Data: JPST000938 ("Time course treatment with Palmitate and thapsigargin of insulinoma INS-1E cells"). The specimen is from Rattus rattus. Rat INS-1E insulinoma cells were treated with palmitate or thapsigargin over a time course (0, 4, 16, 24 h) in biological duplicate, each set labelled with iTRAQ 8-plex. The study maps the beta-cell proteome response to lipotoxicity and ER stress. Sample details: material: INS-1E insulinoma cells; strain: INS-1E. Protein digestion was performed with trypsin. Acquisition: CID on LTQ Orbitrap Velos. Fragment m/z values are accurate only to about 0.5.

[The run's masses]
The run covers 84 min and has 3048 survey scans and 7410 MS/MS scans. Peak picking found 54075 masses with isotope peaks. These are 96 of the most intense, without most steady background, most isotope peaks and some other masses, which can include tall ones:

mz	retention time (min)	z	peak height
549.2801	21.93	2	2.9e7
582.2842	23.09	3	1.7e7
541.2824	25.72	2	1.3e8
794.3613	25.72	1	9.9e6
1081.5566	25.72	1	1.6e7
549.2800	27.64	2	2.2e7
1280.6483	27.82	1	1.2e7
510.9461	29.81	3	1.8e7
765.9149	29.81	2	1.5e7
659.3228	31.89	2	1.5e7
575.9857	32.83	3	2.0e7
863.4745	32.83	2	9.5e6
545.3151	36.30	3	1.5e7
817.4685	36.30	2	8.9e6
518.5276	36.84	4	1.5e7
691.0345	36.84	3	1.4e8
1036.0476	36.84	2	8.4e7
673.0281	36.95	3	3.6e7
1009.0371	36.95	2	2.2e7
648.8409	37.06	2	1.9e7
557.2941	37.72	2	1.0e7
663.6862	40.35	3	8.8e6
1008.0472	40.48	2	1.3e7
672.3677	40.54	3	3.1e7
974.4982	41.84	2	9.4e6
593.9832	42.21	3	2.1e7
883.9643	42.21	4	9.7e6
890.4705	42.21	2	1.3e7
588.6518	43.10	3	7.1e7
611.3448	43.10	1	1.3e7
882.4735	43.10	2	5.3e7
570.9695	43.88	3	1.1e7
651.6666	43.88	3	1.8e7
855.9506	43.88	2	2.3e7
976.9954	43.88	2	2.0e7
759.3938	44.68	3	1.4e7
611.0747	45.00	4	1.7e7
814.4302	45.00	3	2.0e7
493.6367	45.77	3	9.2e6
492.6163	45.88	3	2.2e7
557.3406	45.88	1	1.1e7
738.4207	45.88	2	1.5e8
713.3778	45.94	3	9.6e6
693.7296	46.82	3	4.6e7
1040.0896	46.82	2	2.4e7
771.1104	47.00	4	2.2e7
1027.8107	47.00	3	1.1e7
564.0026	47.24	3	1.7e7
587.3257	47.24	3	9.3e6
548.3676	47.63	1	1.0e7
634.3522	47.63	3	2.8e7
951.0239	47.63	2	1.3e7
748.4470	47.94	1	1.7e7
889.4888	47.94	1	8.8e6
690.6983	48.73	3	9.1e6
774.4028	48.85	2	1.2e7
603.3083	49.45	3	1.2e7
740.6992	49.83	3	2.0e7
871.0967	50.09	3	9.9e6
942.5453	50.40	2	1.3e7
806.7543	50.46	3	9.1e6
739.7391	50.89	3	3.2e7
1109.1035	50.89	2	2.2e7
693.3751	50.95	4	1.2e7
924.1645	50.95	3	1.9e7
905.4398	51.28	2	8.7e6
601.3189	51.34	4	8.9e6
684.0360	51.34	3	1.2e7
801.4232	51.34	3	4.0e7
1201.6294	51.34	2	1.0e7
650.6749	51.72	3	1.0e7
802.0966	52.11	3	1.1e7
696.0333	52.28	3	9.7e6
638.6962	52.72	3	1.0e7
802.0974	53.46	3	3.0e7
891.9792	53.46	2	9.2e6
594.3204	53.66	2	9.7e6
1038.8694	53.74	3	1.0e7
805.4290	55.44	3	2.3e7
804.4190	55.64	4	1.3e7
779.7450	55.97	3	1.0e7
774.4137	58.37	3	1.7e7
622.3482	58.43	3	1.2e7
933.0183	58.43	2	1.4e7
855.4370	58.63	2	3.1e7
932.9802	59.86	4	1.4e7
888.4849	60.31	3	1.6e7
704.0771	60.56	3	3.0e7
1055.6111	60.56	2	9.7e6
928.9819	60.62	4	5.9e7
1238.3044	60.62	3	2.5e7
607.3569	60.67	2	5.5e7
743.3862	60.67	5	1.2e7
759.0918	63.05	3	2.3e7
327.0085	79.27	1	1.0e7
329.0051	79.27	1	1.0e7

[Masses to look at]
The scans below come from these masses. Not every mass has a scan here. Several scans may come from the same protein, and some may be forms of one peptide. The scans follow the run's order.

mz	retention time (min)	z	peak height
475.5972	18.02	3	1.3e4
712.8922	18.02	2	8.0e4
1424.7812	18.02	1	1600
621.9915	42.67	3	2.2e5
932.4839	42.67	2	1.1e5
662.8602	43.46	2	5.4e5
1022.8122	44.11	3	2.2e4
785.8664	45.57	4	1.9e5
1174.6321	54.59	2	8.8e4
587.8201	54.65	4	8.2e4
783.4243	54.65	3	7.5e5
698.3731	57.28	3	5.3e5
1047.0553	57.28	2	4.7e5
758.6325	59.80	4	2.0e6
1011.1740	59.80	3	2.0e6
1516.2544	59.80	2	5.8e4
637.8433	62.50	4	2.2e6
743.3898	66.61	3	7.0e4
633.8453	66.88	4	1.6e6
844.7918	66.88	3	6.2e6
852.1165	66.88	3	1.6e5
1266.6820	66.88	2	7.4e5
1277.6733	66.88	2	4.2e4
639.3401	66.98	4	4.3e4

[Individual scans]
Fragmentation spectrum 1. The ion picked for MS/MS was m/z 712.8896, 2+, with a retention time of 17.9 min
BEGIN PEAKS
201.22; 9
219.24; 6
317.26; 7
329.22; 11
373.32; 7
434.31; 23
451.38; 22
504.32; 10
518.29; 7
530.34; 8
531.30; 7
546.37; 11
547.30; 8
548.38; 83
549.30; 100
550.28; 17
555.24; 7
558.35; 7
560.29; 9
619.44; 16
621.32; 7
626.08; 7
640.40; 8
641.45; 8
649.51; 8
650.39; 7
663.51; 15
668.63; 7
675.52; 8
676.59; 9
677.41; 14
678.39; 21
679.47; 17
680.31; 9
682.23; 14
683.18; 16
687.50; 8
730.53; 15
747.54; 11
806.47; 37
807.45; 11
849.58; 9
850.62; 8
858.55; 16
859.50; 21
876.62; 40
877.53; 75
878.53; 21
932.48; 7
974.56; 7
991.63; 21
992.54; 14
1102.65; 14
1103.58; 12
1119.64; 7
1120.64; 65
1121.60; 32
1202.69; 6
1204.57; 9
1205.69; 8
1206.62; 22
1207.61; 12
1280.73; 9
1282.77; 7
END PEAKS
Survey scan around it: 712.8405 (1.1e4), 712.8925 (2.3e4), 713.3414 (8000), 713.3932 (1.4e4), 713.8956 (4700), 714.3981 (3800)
Sequence: (+304.21)-EDEQAPK(+304.21)
Match confidence: 0.90
Annotation: 451.38 y1; 548.38 y2; 619.44 y3; 747.54 y4; 876.62 y5; 991.63 y6; 434.31 b1; 549.30 b2; 678.39 b3; 806.47 b4; 877.53 b5; 530.34 y2-H2O; 730.53 y4-NH3; 858.55 y5-H2O; 859.50 b5-H2O or y5-NH3; 550.28 b2 isotope; 807.45 b4 isotope; 878.53 b5 isotope; 992.54 y6 isotope

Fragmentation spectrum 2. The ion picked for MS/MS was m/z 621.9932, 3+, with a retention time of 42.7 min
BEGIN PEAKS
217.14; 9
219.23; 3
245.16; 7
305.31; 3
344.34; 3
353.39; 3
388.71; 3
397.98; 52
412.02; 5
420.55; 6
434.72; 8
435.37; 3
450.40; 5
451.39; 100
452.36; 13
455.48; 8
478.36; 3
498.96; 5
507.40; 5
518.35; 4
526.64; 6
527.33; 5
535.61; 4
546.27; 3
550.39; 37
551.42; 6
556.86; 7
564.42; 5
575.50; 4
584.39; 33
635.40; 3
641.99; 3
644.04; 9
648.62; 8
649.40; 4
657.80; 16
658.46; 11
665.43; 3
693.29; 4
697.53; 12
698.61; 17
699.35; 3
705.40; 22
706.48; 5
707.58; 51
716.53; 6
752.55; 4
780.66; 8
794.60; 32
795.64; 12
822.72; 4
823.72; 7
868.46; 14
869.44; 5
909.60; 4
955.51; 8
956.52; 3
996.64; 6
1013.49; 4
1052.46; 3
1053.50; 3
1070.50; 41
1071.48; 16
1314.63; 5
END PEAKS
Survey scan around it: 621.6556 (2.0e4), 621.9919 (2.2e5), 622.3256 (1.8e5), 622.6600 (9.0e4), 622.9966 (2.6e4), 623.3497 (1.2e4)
Sequence: (+304.21)-DNNGYSDPFVK(+304.21)
Match confidence: 0.99
Annotation: 451.39 y1; 550.39 y2; 697.53 y3; 794.60 y4; 397.98 y4²⁺; 909.60 y5; 455.48 y5²⁺; 996.64 y6; 498.96 y6²⁺; 705.40 b4; 868.46 b5; 434.72 b5²⁺; 955.51 b6; 478.36 b6²⁺; 1070.50 b7; 584.39 b8²⁺; 1314.63 b9; 657.80 b9²⁺; 707.58 b10²⁺; 698.61 b10-H2O²⁺; 452.36 y1 isotope; 551.42 y2 isotope; 706.48 b4 isotope; 795.64 y4 isotope; 869.44 b5 isotope; 956.52 b6 isotope; 1071.48 b7 isotope

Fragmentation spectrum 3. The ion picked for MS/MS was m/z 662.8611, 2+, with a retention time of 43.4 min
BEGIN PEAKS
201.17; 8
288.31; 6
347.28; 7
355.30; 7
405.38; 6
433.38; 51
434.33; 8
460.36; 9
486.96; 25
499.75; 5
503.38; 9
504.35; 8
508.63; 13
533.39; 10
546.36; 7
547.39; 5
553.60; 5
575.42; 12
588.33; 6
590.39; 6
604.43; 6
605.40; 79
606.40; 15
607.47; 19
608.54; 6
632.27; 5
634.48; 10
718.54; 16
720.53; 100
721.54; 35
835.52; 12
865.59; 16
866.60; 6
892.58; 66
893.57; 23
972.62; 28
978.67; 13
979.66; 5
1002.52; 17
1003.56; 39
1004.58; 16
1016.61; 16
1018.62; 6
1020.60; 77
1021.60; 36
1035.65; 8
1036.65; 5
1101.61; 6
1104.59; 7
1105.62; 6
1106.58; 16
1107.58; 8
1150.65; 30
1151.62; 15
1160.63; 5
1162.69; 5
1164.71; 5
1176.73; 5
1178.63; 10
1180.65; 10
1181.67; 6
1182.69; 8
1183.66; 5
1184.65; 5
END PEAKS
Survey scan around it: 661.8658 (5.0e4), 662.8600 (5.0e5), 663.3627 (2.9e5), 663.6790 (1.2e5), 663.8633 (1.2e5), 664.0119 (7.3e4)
Sequence: (+304.21)-QGDIFLGDR
Match confidence: 0.99
Annotation: 347.28 y3; 460.36 y4; 607.47 y5; 720.53 y6; 835.52 y7; 892.58 y8; 433.38 b1; 605.40 b3; 718.54 b4; 865.59 b5; 978.67 b6; 1035.65 b7; 1150.65 b8; 590.39 y5-NH3; 588.33 b3-NH3; 1018.62 b7-NH3; 405.38 a1; 434.33 b1 isotope; 606.40 b3 isotope; 608.54 y5 isotope; 721.54 y6 isotope; 866.60 b5 isotope; 893.57 y8 isotope; 979.66 b6 isotope; 1036.65 b7 isotope; 1151.62 b8 isotope

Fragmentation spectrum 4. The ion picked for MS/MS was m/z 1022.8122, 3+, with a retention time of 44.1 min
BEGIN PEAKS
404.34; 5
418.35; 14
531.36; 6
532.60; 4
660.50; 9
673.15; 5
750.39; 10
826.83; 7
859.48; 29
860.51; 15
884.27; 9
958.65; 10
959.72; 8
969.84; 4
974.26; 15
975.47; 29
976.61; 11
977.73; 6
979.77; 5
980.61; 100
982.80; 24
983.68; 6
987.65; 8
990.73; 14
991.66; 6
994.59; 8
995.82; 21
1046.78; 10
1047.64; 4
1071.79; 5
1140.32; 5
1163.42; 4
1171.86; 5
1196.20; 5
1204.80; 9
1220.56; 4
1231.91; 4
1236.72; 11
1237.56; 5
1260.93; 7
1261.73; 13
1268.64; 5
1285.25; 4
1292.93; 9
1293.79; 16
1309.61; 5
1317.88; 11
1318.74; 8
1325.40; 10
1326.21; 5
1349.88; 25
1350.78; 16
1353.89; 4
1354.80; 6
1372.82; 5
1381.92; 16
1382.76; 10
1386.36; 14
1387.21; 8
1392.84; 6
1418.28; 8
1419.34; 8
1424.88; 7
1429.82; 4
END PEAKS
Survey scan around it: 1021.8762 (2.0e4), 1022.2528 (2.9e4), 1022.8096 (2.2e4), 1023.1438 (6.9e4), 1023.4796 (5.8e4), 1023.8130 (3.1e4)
Sequence: (+304.21)-LIEAEDNMNC(+57.02)QM(+31.99)SNITVTYRDGR
Match confidence: 0.25
Other possibilities: (+304.21)-LIEAEDNM(+31.99)NC(+57.02)QMSNITVTYRDGR (confidence 0.10)
Too few site-determining ions to place the modification firmly.
Annotation, taking the likeliest candidate: 1046.78 y17²⁺; 1268.64 y21²⁺; 1325.40 y22²⁺; 418.35 b1; 531.36 b2; 660.50 b3; 975.47 b6; 1220.56 b8; 1418.28 b21²⁺; 750.39 y6-NH3; 980.61 y16-H2O²⁺; 976.61 b6 isotope

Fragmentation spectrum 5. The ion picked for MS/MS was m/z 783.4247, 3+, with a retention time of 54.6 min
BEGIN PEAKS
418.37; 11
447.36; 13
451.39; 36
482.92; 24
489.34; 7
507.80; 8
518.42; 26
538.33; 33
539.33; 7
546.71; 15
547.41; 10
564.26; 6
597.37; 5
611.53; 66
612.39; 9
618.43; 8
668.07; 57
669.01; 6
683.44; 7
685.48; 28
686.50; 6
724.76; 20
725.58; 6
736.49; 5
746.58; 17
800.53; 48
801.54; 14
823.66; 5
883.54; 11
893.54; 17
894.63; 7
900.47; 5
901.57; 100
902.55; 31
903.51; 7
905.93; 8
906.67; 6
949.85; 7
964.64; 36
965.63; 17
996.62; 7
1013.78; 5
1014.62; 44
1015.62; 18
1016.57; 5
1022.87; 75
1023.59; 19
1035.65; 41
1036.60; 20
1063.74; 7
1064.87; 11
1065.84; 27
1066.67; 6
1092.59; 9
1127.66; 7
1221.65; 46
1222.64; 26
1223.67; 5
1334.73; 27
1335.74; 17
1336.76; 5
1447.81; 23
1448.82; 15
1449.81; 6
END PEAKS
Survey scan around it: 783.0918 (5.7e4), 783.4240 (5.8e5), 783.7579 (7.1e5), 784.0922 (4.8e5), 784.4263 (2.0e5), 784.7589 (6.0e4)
Sequence: (+304.21)-LAEQFAAGEIITDM(+15.99)SK(+304.21)
Match confidence: 0.99
Annotation: 451.39 y1; 538.33 y2; 685.48 y3; 800.53 y4; 901.57 y5; 1014.62 y6; 507.80 y6²⁺; 1127.66 y7; 418.37 b1; 489.34 b2; 618.43 b3; 746.58 b4; 893.54 b5; 447.36 b5²⁺; 964.64 b6; 482.92 b6²⁺; 1035.65 b7; 518.42 b7²⁺; 1092.59 b8; 546.71 b8²⁺; 1221.65 b9; 611.53 b9²⁺; 1334.73 b10; 668.07 b10²⁺; 1447.81 b11; 724.76 b11²⁺; 949.85 b15²⁺; 883.54 y5-H2O; 996.62 y6-H2O; 823.66 b13-H2O²⁺; 539.33 y2 isotope; 686.50 y3 isotope; 801.54 y4 isotope; 894.63 b5 isotope; 902.55 y5 isotope; 965.63 b6 isotope; 1015.62 y6 isotope; 1036.60 b7 isotope; 1222.64 b9 isotope; 1335.74 b10 isotope; 1448.82 b11 isotope

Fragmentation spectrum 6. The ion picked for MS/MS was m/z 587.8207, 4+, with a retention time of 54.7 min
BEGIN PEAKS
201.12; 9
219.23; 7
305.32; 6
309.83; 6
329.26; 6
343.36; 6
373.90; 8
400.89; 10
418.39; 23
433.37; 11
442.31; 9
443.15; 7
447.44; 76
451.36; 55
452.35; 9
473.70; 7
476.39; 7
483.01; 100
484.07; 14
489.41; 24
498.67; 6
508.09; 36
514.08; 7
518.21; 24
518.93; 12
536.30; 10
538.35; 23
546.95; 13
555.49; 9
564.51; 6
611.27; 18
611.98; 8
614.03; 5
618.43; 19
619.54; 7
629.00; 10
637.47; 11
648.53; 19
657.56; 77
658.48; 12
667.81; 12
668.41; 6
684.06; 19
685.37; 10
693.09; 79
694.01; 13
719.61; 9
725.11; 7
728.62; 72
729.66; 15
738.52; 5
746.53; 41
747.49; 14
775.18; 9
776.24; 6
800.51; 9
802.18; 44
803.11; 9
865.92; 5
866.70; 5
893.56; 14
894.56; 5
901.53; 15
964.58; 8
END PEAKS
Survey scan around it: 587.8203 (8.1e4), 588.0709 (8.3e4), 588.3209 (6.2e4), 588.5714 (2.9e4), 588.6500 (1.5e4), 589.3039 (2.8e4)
Same neutral mass as scan 5, at another charge and at about the same time. Shared peaks include that scan's b9²⁺, b10²⁺, y1, y2, y3, y4, y5 and y6²⁺.
Sequence: (+304.21)-LAEQFAAGEIITDM(+15.99)SK(+304.21)
Match confidence: 0.99
Annotation: 451.36 y1; 538.35 y2; 685.37 y3; 343.36 y3²⁺; 800.51 y4; 400.89 y4²⁺; 901.53 y5; 508.09 y6²⁺; 564.51 y7²⁺; 629.00 y8²⁺; 657.56 y9²⁺; 693.09 y10²⁺; 728.62 y11²⁺; 802.18 y12²⁺; 865.92 y13²⁺; 418.39 b1; 489.41 b2; 618.43 b3; 746.53 b4; 893.56 b5; 447.44 b5²⁺; 964.58 b6; 483.01 b6²⁺; 546.95 b8²⁺; 611.27 b9²⁺; 667.81 b10²⁺; 775.18 b12²⁺; 433.37 y1-H2O; 648.53 y9-H2O²⁺; 684.06 y10-H2O²⁺; 719.61 y11-H2O²⁺; 452.35 y1 isotope; 619.54 b3 isotope; 747.49 b4 isotope; 894.56 b5 isotope

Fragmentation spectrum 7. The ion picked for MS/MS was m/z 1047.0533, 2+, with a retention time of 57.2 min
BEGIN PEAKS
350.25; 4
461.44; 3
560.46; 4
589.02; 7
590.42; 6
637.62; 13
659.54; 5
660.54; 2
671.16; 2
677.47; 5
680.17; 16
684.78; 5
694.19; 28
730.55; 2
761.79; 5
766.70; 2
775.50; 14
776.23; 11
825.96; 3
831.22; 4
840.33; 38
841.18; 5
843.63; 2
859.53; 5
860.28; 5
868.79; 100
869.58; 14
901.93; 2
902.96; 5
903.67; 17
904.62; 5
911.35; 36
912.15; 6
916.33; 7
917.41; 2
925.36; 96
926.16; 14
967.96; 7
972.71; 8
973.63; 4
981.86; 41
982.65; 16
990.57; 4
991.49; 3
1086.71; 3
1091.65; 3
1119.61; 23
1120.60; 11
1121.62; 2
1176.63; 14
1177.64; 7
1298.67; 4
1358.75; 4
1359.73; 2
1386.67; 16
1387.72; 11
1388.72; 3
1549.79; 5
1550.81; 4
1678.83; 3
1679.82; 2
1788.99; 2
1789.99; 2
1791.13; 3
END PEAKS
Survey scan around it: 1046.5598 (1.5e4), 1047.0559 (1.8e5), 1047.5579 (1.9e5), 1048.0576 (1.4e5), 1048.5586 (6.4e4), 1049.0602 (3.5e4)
Sequence: (+304.21)-RESPESEGPIYEGLIL
Match confidence: 0.99
Annotation: 461.44 b1; 590.42 b2; 677.47 b3; 903.67 b5; 990.57 b6; 1119.61 b7; 1176.63 b8; 637.62 b9²⁺; 1386.67 b10; 694.19 b10²⁺; 1549.79 b11; 775.50 b11²⁺; 1678.83 b12; 840.33 b12²⁺; 868.79 b13²⁺; 925.36 b14²⁺; 981.86 b15²⁺; 659.54 b3-H2O; 1091.65 a7; 1358.75 a10; 972.71 b6-H2O or b15-H2O²⁺; 904.62 b5 isotope; 991.49 b6 isotope; 1120.60 b7 isotope; 1177.64 b8 isotope; 1387.72 b10 isotope; 1550.81 b11 isotope; 1679.82 b12 isotope

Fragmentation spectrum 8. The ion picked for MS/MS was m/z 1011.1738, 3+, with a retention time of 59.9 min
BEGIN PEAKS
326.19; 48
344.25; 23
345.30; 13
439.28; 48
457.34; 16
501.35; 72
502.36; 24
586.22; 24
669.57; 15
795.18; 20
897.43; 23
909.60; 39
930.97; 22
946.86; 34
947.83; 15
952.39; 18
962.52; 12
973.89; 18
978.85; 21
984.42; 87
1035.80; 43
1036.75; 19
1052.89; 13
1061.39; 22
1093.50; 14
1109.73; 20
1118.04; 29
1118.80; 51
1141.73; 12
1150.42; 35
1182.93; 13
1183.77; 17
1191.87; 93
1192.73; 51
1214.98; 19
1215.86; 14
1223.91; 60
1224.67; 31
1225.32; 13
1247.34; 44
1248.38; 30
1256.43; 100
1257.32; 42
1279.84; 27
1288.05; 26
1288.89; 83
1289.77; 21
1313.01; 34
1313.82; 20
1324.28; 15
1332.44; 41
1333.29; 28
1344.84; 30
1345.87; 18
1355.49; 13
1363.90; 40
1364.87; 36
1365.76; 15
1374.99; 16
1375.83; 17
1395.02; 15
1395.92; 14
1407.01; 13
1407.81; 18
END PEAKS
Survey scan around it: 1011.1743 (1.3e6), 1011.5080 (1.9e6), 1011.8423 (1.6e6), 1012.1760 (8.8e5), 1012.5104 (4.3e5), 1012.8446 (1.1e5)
Sequence: (+42.01)-AETLEFNDIFQEVK(+304.21)GSM(+15.99)NDGRLR
Match confidence: 0.90
Annotation: 501.35 y4; 978.85 y14²⁺; 1035.80 y15²⁺; 1093.50 y16²⁺; 1150.42 y17²⁺; 1223.91 y18²⁺; 1288.05 y19²⁺; 1344.84 y20²⁺; 1395.02 y21²⁺; 973.89 y22³⁺; 344.25 b3; 457.34 b4; 586.22 b5; 962.52 b8; 326.19 b3-H2O; 1363.90 b21-H2O²⁺; 439.28 y7²⁺ or b4-H2O; 502.36 y4 isotope

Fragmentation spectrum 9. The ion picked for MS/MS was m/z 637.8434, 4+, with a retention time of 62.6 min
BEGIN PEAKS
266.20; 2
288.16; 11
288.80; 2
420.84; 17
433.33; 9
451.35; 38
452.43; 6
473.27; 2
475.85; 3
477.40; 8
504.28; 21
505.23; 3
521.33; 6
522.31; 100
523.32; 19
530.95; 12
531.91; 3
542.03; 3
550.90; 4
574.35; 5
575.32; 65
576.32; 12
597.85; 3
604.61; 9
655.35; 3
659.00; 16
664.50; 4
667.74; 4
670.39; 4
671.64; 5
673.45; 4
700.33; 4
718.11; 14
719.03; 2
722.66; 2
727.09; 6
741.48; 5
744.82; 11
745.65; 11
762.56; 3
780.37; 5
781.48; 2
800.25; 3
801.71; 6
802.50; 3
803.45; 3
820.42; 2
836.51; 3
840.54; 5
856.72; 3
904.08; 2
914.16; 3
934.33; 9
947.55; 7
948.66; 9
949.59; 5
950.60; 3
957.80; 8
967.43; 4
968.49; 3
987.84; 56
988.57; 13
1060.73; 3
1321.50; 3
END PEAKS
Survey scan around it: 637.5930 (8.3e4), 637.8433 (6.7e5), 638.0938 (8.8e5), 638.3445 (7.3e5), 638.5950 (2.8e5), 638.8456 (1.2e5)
Sequence: (+304.21)-QAAP(+15.99)C(+57.02)VLFFDELDSIAK(+304.21)
Match confidence: 0.70
Annotation: 451.35 y1; 522.31 y2; 475.85 y6²⁺; 597.85 y8²⁺; 744.82 y10²⁺; 987.84 y14²⁺; 504.28 b2; 575.32 b3; 288.16 b3²⁺; 947.55 b6; 530.95 b7²⁺; 604.61 b8²⁺; 957.80 b14²⁺; 670.39 b4-H2O; 948.66 b14-H2O²⁺; 433.33 b1 or y1-H2O; 452.43 y1 isotope; 505.23 b2 isotope; 523.32 y2 isotope; 576.32 b3 isotope

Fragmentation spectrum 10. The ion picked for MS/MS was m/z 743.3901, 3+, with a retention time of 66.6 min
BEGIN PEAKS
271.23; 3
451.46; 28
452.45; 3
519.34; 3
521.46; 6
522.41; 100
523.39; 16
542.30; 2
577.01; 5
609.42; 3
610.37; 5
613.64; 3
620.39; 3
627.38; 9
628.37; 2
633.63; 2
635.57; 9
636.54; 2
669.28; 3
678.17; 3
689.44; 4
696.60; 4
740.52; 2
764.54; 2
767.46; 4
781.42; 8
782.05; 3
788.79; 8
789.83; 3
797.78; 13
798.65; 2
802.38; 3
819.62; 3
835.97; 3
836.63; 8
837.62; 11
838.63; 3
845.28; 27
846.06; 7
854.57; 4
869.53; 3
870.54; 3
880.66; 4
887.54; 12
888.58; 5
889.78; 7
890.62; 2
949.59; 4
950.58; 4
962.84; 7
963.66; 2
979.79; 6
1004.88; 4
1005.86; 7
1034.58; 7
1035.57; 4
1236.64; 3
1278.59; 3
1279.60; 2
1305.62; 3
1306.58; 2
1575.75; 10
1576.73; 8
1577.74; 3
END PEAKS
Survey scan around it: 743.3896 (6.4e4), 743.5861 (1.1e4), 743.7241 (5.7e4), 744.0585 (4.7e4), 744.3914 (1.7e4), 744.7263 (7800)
Sequence: QAAPC(+57.02)VLFFDELDSIAK(+304.21)
Match confidence: 0.99
Annotation: 451.46 y1; 522.41 y2; 635.57 y3; 837.62 y5; 950.58 y6; 979.79 y14²⁺; 271.23 b3; 627.38 b6; 740.52 b7; 887.54 b8; 1034.58 b9; 1278.59 b11; 696.60 b12²⁺; 797.78 b14²⁺; 819.62 y5-H2O; 609.42 b6-H2O; 610.37 b6-NH3; 869.53 b8-H2O; 870.54 b8-NH3; 1575.75 b14-H2O; 845.28 b15-H2O²⁺; 452.45 y1 isotope; 523.39 y2 isotope; 628.37 b6 isotope; 636.54 y3 isotope; 838.63 y5 isotope; 888.58 b8 isotope; 1035.57 b9 isotope; 1279.60 b11 isotope; 1576.73 b14-H2O isotope

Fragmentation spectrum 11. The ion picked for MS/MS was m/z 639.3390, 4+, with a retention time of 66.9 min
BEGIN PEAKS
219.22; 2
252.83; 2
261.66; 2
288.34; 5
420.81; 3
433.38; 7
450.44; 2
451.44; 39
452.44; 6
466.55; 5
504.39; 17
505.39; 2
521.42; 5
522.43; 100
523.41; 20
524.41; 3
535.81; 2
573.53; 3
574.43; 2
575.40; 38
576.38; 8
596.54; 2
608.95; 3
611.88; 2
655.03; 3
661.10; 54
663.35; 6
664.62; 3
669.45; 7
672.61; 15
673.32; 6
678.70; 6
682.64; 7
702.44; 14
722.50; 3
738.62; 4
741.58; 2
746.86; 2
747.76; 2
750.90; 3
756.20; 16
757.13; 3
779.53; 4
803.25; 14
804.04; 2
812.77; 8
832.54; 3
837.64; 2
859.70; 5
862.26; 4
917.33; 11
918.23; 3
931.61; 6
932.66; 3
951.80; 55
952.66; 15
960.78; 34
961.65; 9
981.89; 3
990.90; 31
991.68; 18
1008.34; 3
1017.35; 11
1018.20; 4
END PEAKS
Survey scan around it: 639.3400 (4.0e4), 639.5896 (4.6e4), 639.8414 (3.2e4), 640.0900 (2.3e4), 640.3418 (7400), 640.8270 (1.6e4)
Relative to scan 10, this peptide measures about 326.18 Da heavier. The peaks in common include scan 10's y1, y2 and y5. Moved by the same mass, divided by the ion's charge: that scan's b12²⁺ to 859.70, b14²⁺ to 960.78.
Sequence: (+304.21)-QAAPC(+57.02)VLFFDELDSIAK(+304.21) and a sodium ion in place of a proton (+21.982 Da), position not fixed by the fragments
Match confidence: 0.90
Annotation: 451.44 y1; 522.43 y2; 722.50 y4; 837.64 y5; 608.95 y8²⁺; 682.64 y9²⁺; 756.20 y10²⁺; 812.77 y11²⁺; 862.26 y12²⁺; 990.90 y14²⁺; 504.39 b2; 575.40 b3; 672.61 b4; 832.54 b5; 931.61 b6; 596.54 b8²⁺; 738.62 b10²⁺; 803.25 b11²⁺; 859.70 b12²⁺; 917.33 b13²⁺; 960.78 b14²⁺; 661.10 b9-H2O²⁺; 951.80 b14-H2O²⁺; 1017.35 b15²⁺ or y15-H2O²⁺; 452.44 y1 isotope; 523.41 y2 isotope; 576.38 b3 isotope

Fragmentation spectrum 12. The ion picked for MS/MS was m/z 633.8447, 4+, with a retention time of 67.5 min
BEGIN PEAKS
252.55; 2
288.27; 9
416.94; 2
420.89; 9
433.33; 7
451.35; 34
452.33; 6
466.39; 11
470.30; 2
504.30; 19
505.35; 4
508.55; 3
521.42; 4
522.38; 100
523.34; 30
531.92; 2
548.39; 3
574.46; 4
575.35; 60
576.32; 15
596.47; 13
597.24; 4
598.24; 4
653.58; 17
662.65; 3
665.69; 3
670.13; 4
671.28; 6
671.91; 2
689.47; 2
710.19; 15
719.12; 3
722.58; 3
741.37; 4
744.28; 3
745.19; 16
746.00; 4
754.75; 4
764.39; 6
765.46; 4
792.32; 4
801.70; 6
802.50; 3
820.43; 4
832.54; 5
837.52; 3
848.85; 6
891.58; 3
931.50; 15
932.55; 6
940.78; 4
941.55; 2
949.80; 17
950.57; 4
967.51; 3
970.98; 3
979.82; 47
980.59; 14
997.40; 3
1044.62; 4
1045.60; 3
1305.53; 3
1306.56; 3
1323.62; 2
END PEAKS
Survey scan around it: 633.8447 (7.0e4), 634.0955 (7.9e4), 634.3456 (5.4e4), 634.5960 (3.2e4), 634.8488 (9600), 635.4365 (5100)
Relative to scan 10, the neutral mass is about 304.20 Da heavier. Shared peaks include that scan's y1, y2, y5 and y14²⁺. Moved by the same mass, divided by the ion's charge: that scan's b3 to 575.35, b6 to 931.50, b7 to 1044.62, b14²⁺ to 949.80.
Sequence: (+304.21)-QAAPC(+57.02)VLFFDELDSIAK(+304.21)
Match confidence: 0.99
Annotation: 451.35 y1; 522.38 y2; 722.58 y4; 837.52 y5; 745.19 y10²⁺; 801.70 y11²⁺; 979.82 y14²⁺; 504.30 b2; 575.35 b3; 288.27 b3²⁺; 832.54 b5; 931.50 b6; 466.39 b6²⁺; 1044.62 b7; 596.47 b8²⁺; 949.80 b14²⁺; 452.33 y1 isotope; 523.34 y2 isotope; 576.32 b3 isotope; 1045.60 b7 isotope

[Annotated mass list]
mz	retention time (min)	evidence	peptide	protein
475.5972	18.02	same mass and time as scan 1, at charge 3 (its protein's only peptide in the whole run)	(+304.21)-EDEQAPK(+304.21)	Casc3 (rests on one peptide)
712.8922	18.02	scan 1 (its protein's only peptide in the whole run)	(+304.21)-EDEQAPK(+304.21)	Casc3 (rests on one peptide)
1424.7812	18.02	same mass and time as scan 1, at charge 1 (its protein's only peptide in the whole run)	(+304.21)-EDEQAPK(+304.21)	Casc3 (rests on one peptide)
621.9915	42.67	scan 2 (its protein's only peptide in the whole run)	(+304.21)-DNNGYSDPFVK(+304.21)	Pclo (rests on one peptide)
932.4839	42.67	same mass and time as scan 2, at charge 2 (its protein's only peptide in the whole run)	(+304.21)-DNNGYSDPFVK(+304.21)	Pclo (rests on one peptide)
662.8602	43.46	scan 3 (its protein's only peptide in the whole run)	(+304.21)-QGDIFLGDR	Kdm2a (rests on one peptide)
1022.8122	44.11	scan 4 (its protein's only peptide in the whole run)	(+304.21)-LIEAEDNMNC(+57.02)QM(+31.99)SNITVTYRDGR (only a guess)	Snrpd3, if the peptide is right (rests on one peptide)
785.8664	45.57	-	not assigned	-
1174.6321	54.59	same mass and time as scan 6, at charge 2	(+304.21)-LAEQFAAGEIITDM(+15.99)SK(+304.21)	Vrk1
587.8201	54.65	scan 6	(+304.21)-LAEQFAAGEIITDM(+15.99)SK(+304.21)	Vrk1
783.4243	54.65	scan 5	(+304.21)-LAEQFAAGEIITDM(+15.99)SK(+304.21)	Vrk1
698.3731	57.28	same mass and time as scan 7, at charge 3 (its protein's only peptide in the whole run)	(+304.21)-RESPESEGPIYEGLIL	Vps35 (rests on one peptide)
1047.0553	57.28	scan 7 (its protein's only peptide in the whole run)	(+304.21)-RESPESEGPIYEGLIL	Vps35 (rests on one peptide)
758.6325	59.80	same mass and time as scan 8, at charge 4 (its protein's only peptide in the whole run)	(+42.01)-AETLEFNDIFQEVK(+304.21)GSM(+15.99)NDGRLR	Ssrp1 (rests on one peptide)
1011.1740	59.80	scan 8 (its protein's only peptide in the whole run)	(+42.01)-AETLEFNDIFQEVK(+304.21)GSM(+15.99)NDGRLR	Ssrp1 (rests on one peptide)
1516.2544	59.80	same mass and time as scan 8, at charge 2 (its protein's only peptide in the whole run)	(+42.01)-AETLEFNDIFQEVK(+304.21)GSM(+15.99)NDGRLR	Ssrp1 (rests on one peptide)
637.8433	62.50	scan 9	(+304.21)-QAAP(+15.99)C(+57.02)VLFFDELDSIAK(+304.21) (uncertain)	Vcp, if the peptide is right
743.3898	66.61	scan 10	QAAPC(+57.02)VLFFDELDSIAK(+304.21)	Vcp
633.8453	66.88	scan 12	(+304.21)-QAAPC(+57.02)VLFFDELDSIAK(+304.21)	Vcp
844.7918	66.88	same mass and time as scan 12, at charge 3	(+304.21)-QAAPC(+57.02)VLFFDELDSIAK(+304.21)	Vcp
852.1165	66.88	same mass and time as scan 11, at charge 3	(+304.21)-QAAPC(+57.02)VLFFDELDSIAK(+304.21) + a sodium ion in place of a proton (+21.982 Da) (site open)	Vcp
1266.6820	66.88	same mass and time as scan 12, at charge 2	(+304.21)-QAAPC(+57.02)VLFFDELDSIAK(+304.21)	Vcp
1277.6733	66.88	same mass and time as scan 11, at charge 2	(+304.21)-QAAPC(+57.02)VLFFDELDSIAK(+304.21) + a sodium ion in place of a proton (+21.982 Da) (site open)	Vcp
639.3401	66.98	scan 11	(+304.21)-QAAPC(+57.02)VLFFDELDSIAK(+304.21), carrying a sodium ion in place of a proton (+21.982 Da) at an undetermined site	Vcp